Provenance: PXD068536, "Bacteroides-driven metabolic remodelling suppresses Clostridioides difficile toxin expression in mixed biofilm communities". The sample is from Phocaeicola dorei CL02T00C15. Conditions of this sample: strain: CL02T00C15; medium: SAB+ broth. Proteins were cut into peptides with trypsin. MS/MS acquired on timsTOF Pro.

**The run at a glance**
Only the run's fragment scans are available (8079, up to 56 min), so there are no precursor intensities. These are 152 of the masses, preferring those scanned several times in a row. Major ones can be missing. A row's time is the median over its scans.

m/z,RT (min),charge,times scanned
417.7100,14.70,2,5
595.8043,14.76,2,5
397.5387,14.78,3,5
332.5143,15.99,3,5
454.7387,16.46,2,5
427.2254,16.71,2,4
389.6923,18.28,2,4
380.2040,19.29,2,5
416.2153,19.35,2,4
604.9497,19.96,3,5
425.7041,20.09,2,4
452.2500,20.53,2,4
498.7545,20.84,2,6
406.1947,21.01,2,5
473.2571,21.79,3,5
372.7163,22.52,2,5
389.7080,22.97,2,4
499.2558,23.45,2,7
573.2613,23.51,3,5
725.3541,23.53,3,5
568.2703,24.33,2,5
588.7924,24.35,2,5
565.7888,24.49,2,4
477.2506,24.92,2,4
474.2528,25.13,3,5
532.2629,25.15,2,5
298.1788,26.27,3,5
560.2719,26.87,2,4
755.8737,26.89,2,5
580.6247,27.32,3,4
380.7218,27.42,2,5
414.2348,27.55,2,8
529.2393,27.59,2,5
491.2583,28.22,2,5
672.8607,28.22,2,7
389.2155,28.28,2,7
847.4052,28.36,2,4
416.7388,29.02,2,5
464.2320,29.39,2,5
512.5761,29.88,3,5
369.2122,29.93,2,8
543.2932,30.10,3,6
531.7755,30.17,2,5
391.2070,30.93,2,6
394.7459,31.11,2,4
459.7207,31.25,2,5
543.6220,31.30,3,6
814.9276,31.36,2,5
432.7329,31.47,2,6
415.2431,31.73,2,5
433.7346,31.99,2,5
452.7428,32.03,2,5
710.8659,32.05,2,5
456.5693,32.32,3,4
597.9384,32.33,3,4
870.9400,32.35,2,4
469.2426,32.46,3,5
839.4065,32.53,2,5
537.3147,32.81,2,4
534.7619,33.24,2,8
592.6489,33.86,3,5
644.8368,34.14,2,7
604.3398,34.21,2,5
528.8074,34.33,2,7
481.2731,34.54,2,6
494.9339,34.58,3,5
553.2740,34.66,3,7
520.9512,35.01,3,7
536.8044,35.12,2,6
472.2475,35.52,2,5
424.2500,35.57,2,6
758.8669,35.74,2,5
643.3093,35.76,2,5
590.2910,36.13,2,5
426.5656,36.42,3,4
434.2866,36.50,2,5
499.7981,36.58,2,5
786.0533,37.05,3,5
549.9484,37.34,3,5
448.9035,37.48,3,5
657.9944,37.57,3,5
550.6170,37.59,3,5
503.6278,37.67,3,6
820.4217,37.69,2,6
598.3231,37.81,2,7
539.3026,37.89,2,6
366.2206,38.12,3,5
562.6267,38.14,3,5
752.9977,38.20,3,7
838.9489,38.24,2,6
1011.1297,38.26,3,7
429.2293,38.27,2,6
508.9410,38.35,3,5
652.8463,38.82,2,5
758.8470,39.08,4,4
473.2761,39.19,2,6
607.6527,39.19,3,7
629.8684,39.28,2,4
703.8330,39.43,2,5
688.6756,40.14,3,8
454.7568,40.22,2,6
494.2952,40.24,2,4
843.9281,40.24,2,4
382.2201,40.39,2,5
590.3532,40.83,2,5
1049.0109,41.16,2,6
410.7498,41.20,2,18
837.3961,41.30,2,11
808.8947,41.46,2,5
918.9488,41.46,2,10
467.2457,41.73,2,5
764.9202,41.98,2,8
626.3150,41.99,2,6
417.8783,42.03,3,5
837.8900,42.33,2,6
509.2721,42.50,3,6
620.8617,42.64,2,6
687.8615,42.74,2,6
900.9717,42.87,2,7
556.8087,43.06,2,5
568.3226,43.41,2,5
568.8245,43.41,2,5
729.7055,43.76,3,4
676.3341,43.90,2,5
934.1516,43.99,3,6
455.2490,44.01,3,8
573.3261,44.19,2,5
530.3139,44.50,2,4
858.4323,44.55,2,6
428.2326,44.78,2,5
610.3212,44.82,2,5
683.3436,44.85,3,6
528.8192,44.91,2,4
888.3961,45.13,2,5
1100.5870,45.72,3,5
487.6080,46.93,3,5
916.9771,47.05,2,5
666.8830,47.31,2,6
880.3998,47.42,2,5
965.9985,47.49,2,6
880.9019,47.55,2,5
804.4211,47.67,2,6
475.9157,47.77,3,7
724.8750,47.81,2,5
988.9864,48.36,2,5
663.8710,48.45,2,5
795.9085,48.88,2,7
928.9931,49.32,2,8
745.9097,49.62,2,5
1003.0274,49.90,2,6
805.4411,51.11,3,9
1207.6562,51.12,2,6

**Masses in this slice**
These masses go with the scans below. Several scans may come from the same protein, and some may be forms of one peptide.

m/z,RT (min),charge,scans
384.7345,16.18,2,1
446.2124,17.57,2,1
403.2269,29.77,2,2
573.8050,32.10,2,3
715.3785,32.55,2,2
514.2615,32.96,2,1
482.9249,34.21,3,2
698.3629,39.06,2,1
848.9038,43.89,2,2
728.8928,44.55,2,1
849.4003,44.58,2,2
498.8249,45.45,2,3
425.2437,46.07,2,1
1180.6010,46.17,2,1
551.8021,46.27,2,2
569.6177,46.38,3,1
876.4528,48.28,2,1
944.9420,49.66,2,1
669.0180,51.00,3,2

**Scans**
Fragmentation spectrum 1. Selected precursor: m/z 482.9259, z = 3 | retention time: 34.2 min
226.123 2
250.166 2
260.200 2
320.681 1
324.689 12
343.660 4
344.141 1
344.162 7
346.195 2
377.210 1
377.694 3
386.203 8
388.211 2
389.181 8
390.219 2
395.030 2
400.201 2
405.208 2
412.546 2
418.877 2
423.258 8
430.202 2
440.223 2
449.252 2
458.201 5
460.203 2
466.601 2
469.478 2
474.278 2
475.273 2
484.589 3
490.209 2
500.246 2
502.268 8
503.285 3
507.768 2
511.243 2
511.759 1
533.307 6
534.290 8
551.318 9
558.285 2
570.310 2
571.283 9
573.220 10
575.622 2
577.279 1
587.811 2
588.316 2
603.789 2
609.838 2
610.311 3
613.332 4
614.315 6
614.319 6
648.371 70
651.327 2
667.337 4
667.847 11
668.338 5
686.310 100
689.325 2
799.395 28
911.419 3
Assignments:
* 260.200 = y2
* 324.689 = y5²⁺
* 343.660 = b6²⁺
* 389.181 = internal PQY
* 400.201 = b7²⁺
* 423.258 = y3
* 458.201 = internal DRGE
* 502.268 = internal LPQY
* 533.307 = y4-H2O
* 534.290 = y4-NH3
* 551.318 = y4
* 571.283 = b5
* 648.371 = y5
* 667.337 = y11²⁺
* 686.310 = b6
* 799.395 = b7
Rank 1: LDRGEDLPQYIK
Certainty: very strong, 99%

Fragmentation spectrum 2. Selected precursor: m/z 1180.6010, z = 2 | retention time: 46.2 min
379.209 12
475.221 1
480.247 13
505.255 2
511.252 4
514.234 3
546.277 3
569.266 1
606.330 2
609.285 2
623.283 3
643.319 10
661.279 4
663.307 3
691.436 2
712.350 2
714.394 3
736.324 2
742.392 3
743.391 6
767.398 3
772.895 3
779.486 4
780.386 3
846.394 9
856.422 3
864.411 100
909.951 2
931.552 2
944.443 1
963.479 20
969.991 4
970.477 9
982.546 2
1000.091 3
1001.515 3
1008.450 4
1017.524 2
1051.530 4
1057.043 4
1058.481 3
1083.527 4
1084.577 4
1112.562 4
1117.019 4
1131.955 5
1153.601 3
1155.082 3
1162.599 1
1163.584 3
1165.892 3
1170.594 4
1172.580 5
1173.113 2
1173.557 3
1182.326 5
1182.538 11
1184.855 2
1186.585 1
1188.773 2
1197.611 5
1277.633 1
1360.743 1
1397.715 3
Assignments:
* 379.209 = b3
* 480.247 = b4
* 609.285 = y5
* 643.319 = b5
* 661.279 = internal PGTEFE
* 714.394 = a6
* 742.392 = b6
* 846.394 = y8-H2O
* 856.422 = b7
* 864.411 = y8
* 963.479 = y9
* 970.477 = b8
* 1163.584 = y11
* 1197.611 = b10
* 1277.633 = y12
* 1397.715 = b12
Rank 1: HLQTYVNNLNSLVPGTEFEGK
Certainty: very strong, 99%

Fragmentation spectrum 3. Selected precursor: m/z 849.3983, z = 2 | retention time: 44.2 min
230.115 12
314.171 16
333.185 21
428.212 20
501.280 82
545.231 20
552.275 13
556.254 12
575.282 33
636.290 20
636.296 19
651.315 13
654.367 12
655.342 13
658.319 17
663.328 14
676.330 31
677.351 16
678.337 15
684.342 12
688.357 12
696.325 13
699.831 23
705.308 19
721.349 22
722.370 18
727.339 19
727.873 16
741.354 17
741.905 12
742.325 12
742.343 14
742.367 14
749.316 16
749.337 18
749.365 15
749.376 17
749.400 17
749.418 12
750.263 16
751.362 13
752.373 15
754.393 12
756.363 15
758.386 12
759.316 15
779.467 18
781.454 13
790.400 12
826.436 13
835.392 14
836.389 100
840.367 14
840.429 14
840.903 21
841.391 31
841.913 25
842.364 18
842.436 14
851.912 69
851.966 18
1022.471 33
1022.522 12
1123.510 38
Assignments:
* 230.115 = internal AGT
* 333.185 = y3
* 428.212 = b4
* 501.280 = y5
* 575.282 = b5
* 658.319 = b6-H2O
* 676.330 = b6
* 699.831 = y12²⁺
* 721.349 = y7
* 836.389 = y8
* 840.903 = precursor-NH3²⁺
* 1022.471 = y9
* 1123.510 = y10
Rank 1: IDAQFTWN[Deamidated]GYPAGTR
Certainty: very strong, 99%

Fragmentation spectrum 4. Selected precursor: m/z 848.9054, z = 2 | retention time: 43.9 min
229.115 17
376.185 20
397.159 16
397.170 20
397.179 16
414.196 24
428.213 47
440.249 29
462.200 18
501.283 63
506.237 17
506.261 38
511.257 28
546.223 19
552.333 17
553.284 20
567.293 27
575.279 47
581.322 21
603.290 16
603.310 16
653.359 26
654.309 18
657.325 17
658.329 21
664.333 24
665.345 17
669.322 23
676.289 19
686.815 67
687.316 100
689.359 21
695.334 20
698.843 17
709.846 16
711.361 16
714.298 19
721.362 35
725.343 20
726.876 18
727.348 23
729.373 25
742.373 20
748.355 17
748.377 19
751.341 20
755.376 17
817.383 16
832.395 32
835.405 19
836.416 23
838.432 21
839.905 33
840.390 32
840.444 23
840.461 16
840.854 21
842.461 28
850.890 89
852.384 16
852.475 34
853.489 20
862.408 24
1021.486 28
Against scan 3, the neutral mass is about 0.99 Da lighter. The peaks in common include scan 3's b4, b5, y5 and y7. Moved by the same mass: that scan's y8 to 835.405, y9 to 1021.486.
Assignments:
* 229.115 = b2
* 428.213 = b4
* 462.200 = internal DAQF
* 501.283 = y5
* 575.279 = b5
* 658.329 = b6-H2O
* 664.333 = y6
* 721.362 = y7
* 817.383 = y8-H2O
* 835.405 = y8
* 839.905 = precursor-H2O²⁺
* 840.390 = precursor-NH3²⁺
* 862.408 = b7
* 1021.486 = y9
Rank 1: IDAQFTWNGYPAGTR
Certainty: very strong, 99%

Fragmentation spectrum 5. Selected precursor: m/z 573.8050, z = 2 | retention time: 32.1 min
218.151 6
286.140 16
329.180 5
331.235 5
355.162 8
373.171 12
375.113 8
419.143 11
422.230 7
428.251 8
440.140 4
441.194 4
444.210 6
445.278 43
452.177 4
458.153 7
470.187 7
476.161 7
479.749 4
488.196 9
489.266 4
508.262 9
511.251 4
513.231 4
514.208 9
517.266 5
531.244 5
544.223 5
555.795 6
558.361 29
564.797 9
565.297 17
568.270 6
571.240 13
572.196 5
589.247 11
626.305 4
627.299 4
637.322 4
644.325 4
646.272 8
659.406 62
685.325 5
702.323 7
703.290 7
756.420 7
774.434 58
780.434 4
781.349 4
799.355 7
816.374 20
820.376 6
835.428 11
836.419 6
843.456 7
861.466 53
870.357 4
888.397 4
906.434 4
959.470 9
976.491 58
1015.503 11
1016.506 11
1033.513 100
Assignments:
* 218.151 = y2
* 331.235 = y3
* 428.251 = y4-NH3
* 445.278 = y4
* 558.361 = y5
* 564.797 = precursor-H2O²⁺
* 565.297 = precursor-NH3²⁺
* 571.240 = b5-H2O
* 589.247 = b5
* 799.355 = b7-NH3
* 816.374 = b7
Rank 1: KTEDDINLAK
Certainty: strong, 90%

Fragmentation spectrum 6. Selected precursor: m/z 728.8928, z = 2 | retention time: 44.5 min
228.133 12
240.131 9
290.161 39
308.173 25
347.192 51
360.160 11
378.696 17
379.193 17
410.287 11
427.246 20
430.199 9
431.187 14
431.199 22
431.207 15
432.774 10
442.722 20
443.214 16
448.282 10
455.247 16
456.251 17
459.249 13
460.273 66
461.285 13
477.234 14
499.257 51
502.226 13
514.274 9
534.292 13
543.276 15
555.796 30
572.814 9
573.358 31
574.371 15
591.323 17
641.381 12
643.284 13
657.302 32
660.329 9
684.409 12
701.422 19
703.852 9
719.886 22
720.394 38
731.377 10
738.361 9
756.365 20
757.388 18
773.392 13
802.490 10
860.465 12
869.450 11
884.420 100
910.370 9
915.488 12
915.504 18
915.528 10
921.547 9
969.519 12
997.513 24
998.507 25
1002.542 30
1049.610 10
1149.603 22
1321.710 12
Assignments:
* 228.133 = internal VQ
* 290.161 = b3-H2O
* 308.173 = b3
* 347.192 = y3
* 427.246 = a4
* 442.722 = b8²⁺
* 455.247 = b4
* 460.273 = y4
* 499.257 = b9²⁺
* 555.796 = b10²⁺
* 573.358 = y5
* 591.323 = b11²⁺
* 657.302 = b6
* 701.422 = y6
* 719.886 = precursor-H2O²⁺
* 720.394 = precursor-NH3²⁺
* 738.361 = b7-H2O
* 756.365 = b7
* 884.420 = b8
* 915.504 = y8
* 997.513 = b9
* 1002.542 = y9
* 1149.603 = y10
Rank 1: HGLFSDVQILAEK
Certainty: weak, 50%
Competing matches: HGLFSDVQIIAEK (weak, 50%)

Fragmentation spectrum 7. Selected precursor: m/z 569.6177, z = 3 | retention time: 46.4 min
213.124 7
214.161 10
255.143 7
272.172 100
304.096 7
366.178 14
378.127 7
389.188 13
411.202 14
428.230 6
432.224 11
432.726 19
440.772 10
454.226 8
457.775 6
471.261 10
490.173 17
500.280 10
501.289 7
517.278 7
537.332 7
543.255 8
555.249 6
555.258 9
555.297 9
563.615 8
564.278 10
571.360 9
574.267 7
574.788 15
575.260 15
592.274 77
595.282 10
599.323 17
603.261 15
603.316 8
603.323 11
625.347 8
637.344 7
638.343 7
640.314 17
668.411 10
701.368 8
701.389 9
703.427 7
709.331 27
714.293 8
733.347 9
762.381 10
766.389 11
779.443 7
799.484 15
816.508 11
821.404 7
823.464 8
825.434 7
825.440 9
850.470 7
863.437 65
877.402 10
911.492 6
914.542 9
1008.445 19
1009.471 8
Assignments:
* 255.143 = y2-NH3
* 272.172 = y2
* 304.096 = internal MDG
* 366.178 = internal HLD
* 411.202 = b3-NH3
* 428.230 = b3
* 432.224 = y7²⁺
* 490.173 = internal WMDG
* 500.280 = y4
* 517.278 = y9²⁺
* 563.615 = precursor-H2O³⁺
* 574.788 = y10²⁺
* 592.274 = internal PEHLD
* 595.282 = b10-H2O²⁺
* 637.344 = y5
* 640.314 = y11²⁺
* 709.331 = b12-H2O²⁺
* 714.293 = b6-NH3
* 733.347 = y12²⁺
* 766.389 = y6
* 863.437 = y7
Rank 1: QLWMDGIPEHLDPR
Certainty: very strong, 99%

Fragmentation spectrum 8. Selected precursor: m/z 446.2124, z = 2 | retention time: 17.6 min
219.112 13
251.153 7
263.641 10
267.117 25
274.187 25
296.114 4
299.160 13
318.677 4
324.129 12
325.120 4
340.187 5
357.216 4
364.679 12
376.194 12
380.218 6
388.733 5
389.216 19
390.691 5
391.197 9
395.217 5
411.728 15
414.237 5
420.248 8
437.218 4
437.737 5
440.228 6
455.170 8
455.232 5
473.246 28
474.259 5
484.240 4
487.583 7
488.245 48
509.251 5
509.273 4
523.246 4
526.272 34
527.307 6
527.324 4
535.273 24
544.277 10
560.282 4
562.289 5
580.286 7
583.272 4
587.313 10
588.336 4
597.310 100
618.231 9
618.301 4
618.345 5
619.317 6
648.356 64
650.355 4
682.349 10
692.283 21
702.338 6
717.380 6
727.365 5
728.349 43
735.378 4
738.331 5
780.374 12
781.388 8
Assignments:
* 263.641 = y4²⁺
* 267.117 = a2
* 274.187 = y2
* 299.160 = y5²⁺
* 324.129 = internal AHD
* 364.679 = y6²⁺
* 389.216 = y3
* 455.170 = internal MAHD
* 509.251 = y4-NH3
* 526.272 = y4
* 580.286 = y5-NH3
* 597.310 = y5
* 618.231 = b5
* 728.349 = y6
Rank 1: YMAHDVR
Certainty: very strong, 99%

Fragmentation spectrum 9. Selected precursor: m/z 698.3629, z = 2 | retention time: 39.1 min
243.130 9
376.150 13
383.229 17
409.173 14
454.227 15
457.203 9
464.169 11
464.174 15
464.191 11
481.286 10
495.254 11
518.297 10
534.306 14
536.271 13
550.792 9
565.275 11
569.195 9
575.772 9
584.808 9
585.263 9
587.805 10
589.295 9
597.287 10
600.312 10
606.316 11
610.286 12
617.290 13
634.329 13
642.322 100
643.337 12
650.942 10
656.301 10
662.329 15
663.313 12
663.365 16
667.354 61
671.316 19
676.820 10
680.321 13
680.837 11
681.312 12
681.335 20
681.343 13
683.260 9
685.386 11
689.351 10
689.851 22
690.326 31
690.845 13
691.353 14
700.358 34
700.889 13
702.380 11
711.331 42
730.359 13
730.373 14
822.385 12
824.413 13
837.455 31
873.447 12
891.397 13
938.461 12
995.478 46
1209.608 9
Assignments:
* 383.229 = b4-H2O
* 495.254 = y4
* 610.286 = y5
* 685.386 = b7
* 689.351 = precursor-H2O²⁺
* 689.851 = precursor-NH3²⁺
* 711.331 = y6
* 824.413 = y7
* 938.461 = y8
* 995.478 = y9
* 1209.608 = y11
Rank 1: SVTIGNLTDAYNK
Certainty: very strong, 99%

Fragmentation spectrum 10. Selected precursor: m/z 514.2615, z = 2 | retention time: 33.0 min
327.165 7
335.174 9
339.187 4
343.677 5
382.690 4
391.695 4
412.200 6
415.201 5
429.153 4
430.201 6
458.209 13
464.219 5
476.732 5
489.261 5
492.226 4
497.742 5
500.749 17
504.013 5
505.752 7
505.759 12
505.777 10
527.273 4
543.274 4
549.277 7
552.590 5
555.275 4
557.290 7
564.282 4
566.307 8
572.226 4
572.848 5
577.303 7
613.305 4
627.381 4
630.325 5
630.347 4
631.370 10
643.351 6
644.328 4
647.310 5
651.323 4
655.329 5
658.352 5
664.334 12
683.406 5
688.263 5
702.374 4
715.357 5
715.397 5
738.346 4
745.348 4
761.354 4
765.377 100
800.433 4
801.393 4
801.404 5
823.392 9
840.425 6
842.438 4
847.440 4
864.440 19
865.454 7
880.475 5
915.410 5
Assignments: no assignments
Rank 1: unassigned

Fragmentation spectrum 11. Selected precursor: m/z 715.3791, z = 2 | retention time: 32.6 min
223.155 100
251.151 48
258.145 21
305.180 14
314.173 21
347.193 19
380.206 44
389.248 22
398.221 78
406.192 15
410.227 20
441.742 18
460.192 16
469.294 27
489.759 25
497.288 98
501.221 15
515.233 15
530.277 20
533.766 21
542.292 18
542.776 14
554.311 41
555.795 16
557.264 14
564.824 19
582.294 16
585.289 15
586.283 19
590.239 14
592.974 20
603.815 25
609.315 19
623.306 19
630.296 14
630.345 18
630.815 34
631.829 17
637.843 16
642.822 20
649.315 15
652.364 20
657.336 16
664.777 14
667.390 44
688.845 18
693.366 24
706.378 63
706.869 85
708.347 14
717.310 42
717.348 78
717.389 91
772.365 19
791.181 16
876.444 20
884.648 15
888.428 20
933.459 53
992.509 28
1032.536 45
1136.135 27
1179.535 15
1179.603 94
Assignments:
* 223.155 = a2
* 251.151 = b2
* 258.145 = y2-H2O
* 347.193 = y3
* 380.206 = b3-H2O
* 398.221 = b3
* 441.742 = b8²⁺
* 469.294 = a4
* 489.759 = b9-H2O²⁺
* 497.288 = b4
* 533.766 = b10-NH3²⁺
* 554.311 = b5
* 637.843 = y12-H2O²⁺
* 649.315 = y6
* 667.390 = b6
* 706.378 = precursor-H2O²⁺
* 706.869 = precursor-NH3²⁺
* 876.444 = y8
* 933.459 = y9
* 1032.536 = y10
* 1179.603 = y11
Rank 1: HIFVGLNTNSAEK
Certainty: very strong, 99%

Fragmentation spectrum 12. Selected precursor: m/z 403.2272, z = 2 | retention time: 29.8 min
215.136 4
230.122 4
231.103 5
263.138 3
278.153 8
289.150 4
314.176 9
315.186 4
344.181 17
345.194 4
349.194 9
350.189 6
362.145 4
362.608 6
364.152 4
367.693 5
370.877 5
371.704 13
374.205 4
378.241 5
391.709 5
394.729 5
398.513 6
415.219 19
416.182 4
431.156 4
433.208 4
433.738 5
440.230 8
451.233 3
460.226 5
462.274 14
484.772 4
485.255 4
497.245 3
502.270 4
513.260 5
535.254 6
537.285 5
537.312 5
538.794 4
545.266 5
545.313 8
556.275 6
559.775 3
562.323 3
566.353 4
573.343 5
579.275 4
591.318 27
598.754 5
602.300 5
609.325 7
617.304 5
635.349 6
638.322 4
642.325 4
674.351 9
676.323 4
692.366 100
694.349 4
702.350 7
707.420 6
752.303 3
Assignments:
* 215.136 = a2
* 278.153 = y2
* 344.181 = b3
* 349.194 = y3
* 415.219 = internal ETLA
* 462.274 = y4
* 545.313 = y5-H2O
* 674.351 = y6-H2O
* 692.366 = y6
Rank 1: LETLAMK
Certainty: weak, 45%
Competing matches: another sequence or form (weak, 55%)

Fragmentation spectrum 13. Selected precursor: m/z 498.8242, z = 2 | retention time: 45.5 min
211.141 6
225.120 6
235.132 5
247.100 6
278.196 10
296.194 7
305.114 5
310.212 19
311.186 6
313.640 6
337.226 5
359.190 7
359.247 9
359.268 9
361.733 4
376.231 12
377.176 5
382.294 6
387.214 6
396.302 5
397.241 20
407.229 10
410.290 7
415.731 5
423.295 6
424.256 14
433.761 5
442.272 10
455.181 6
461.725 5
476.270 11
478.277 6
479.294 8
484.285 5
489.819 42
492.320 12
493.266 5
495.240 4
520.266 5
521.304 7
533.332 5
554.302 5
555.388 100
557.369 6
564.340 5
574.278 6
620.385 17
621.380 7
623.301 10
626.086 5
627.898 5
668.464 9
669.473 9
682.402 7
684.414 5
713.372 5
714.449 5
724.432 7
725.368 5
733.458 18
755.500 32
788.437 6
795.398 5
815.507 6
Assignments:
* 225.120 = b2-NH3
* 278.196 = y5²⁺
* 310.212 = internal IPV
* 359.268 = y3
* 423.295 = internal IPVI
* 424.256 = b4-H2O
* 442.272 = b4
* 489.819 = precursor-H2O²⁺
* 521.304 = b5-H2O
* 555.388 = y5
* 620.385 = b6-H2O
* 668.464 = y6
* 733.458 = b7-H2O
* 755.500 = y7
Rank 1: QISIPVIVK
Certainty: strong, 95%

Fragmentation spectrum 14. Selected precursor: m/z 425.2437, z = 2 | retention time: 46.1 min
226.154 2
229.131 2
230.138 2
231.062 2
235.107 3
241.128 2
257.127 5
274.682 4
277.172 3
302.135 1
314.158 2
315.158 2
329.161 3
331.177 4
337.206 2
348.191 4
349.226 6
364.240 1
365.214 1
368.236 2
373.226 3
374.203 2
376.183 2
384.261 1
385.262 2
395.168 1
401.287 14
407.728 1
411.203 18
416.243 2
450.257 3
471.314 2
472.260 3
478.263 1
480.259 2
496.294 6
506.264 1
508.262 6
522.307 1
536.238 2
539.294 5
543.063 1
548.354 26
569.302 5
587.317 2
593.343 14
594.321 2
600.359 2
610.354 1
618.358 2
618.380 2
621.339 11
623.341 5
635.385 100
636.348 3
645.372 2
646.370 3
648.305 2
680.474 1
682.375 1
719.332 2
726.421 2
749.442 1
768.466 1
Assignments:
* 235.107 = internal SF
* 274.682 = y4²⁺
* 302.135 = b3
* 348.191 = internal SFL
* 384.261 = y3-NH3
* 401.287 = y3
* 416.243 = precursor-H2O²⁺
* 548.354 = y4
* 618.358 = y5-NH3
* 635.385 = y5
Rank 1: DVSFLLR
Certainty: moderate, 75%
Competing matches: another sequence or form (very weak, 25%)

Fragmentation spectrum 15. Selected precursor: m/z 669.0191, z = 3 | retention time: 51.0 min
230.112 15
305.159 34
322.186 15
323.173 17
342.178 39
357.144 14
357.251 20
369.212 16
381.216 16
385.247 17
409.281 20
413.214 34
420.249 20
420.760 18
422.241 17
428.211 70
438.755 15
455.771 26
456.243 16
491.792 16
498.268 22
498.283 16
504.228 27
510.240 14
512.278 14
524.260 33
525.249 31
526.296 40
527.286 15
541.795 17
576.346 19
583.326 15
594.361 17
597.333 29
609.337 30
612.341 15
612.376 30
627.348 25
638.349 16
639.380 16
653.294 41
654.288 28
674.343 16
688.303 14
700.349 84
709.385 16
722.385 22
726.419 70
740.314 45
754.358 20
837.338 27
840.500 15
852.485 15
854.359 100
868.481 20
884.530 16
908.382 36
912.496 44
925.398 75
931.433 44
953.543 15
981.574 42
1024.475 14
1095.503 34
Assignments: no assignments
Rank 1: unidentified

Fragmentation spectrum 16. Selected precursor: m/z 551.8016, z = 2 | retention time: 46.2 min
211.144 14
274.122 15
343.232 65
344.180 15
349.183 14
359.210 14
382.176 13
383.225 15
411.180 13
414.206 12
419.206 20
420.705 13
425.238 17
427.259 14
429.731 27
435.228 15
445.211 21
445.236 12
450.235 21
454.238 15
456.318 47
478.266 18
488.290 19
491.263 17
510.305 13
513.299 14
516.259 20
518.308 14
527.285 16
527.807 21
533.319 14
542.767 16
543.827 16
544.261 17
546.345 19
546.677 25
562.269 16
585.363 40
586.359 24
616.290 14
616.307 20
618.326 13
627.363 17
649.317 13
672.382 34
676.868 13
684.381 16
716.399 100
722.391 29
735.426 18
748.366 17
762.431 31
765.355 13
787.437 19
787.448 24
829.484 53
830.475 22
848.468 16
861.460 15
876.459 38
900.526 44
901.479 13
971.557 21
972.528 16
Assignments:
* 274.122 = b3
* 343.232 = y3
* 445.211 = internal ALME
* 456.318 = y4
* 585.363 = y5
* 716.399 = y6
* 829.484 = y7
* 900.526 = y8
* 971.557 = y9
Rank 1: MAALMELPVK
Certainty: very strong, 99%

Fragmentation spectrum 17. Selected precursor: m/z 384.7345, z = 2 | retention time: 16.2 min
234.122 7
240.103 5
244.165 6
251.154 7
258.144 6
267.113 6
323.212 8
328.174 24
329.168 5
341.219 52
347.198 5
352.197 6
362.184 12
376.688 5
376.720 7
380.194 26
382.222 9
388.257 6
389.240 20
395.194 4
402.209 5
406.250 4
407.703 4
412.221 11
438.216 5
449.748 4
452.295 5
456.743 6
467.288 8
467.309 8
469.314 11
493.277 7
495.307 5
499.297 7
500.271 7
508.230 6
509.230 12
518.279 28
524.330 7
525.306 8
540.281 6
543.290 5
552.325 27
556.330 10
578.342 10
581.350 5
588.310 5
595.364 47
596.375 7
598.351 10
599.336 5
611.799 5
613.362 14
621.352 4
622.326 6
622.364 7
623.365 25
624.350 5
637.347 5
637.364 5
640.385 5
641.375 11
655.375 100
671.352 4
Assignments:
* 244.165 = y2
* 341.219 = y3
* 412.221 = internal NSLP
* 525.306 = b5
* 622.364 = b6
* 637.364 = y6-H2O
* 655.375 = y6
Rank 1: INSLPPK
Certainty: strong, 85%
Competing matches: another sequence or form (very weak, 15%)
Probable co-eluting peptide: RPQIGAK, 2+, precursor 385.24. Ions: b3 382.222, y4 388.257, b4 495.307, b5 552.325, b6 623.365

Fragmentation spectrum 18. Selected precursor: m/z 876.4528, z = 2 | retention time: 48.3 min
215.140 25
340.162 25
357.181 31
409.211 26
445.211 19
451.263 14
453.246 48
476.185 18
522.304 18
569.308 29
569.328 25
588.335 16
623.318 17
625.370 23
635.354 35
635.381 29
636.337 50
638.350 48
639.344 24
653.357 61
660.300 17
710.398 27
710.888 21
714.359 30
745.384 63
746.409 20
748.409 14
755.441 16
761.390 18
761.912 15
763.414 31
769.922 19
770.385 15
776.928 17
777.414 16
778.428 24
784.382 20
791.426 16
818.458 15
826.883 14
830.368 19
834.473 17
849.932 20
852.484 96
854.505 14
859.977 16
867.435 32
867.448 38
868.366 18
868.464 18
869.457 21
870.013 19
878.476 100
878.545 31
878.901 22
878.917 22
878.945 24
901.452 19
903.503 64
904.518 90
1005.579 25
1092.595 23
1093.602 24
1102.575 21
Assignments:
* 409.211 = y3
* 445.211 = b4
* 522.304 = y4
* 588.335 = y11-H2O²⁺
* 635.381 = y5
* 660.300 = b6
* 784.382 = y14²⁺
* 830.368 = b8-H2O
* 867.448 = precursor-H2O²⁺
* 904.518 = y8
* 1005.579 = y9
* 1092.595 = y10
* 1093.602 = y10+i
Rank 1: LAMENTSTPTALIFSR
Certainty: very strong, 99%

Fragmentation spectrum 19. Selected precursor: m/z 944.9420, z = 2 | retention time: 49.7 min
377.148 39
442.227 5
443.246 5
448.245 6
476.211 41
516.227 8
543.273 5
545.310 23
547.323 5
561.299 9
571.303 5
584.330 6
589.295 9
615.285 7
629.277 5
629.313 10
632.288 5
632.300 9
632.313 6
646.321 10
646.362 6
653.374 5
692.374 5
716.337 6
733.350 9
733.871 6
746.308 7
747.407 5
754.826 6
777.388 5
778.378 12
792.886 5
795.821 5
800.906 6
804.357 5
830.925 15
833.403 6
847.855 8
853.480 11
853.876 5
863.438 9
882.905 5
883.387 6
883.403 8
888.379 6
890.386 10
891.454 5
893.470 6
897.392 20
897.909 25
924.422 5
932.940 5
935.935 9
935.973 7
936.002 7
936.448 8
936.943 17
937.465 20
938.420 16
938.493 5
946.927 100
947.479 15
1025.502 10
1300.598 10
Assignments:
* 377.148 = b3
* 442.227 = internal NDVL
* 476.211 = b4
* 545.310 = y5
* 589.295 = b5
* 646.321 = b6
* 646.362 = y6
* 716.337 = b7-NH3
* 733.350 = b7
* 747.407 = y7
* 935.935 = precursor-H2O²⁺
* 936.448 = precursor-NH3²⁺
* 936.943 = precursor-NH3²⁺+i
* 1025.502 = y9
* 1300.598 = y12
Rank 1: FNDVLGSMYDTTPMLGK
Certainty: very strong, 99%

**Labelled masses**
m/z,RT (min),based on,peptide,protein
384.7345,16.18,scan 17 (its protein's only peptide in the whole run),INSLPPK,RNA polymerase sigma-70 factor (A0A5C6LCM3) (rests on one peptide)
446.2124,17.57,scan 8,YMAHDVR,Fumarate hydratase class I (A0A076IRW1)
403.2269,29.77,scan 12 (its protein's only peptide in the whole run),LETLAMK (only a guess),"AMP-binding protein (A0AA95HJX0), if the peptide is right (rests on one peptide)"
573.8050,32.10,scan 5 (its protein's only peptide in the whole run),KTEDDINLAK,Relaxase/mobilization nuclease domain-containing protein (A0A858XMY8) (rests on one peptide)
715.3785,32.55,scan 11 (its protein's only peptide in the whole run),HIFVGLNTNSAEK,Dabb family protein (A0A076J6J2) (rests on one peptide)
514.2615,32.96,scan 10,unknown,-
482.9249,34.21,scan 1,LDRGEDLPQYIK,Fumarate hydratase class I (A0A076IRW1)
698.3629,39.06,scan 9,SVTIGNLTDAYNK,Dihydrofolate reductase (A0AAX2R0D8)
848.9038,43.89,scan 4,IDAQFTWNGYPAGTR,SusD/RagB family nutrient-binding outer membrane lipoprotein (A0A076IYF5)
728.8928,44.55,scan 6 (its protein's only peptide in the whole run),HGLFSDVQILAEK (I or L uncertain),bamA (rests on one peptide)
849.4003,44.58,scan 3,IDAQFTWN[Deamidated]GYPAGTR,SusD/RagB family nutrient-binding outer membrane lipoprotein (A0A076IYF5)
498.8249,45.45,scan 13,QISIPVIVK,Diguanylate cyclase (A0AA37KIR3)
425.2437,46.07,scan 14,DVSFLLR (uncertain),"Fumarate hydratase class I (A0A076IRW1), if the peptide is right"
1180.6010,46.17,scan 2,HLQTYVNNLNSLVPGTEFEGK,Superoxide dismutase (A0A5M5ZWD9)
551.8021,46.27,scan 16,MAALMELPVK,transketolase (A0A4R4GKU8)
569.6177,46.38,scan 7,QLWMDGIPEHLDPR,SusD/RagB family nutrient-binding outer membrane lipoprotein (A0A076IYF5)
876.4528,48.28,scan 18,LAMENTSTPTALIFSR,transketolase (A0A4R4GKU8)
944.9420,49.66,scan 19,FNDVLGSMYDTTPMLGK,SusD/RagB family nutrient-binding outer membrane lipoprotein (A0A076IYF5)
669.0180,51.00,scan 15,unknown,-

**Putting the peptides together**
- Scans 1 and 8: 2 peptides of Fumarate hydratase class I (CE91St7_21190, A0A076IRW1). These scans cover residues 293-299 and 404-415 of its 547 residues. Scan 14 may belong here too.
- Scans 3, 4, 7 and 19: 3 peptides of SusD/RagB family nutrient-binding outer membrane lipoprotein (CE91St7_06580, A0A076IYF5). These scans cover residues 330-343, 388-402 and 412-428 of its 651 residues.
- Scans 16 and 18: 2 peptides of transketolase (E1I98_10425, A0A4R4GKU8). These scans cover residues 446-455 and 513-528 of its 670 residues.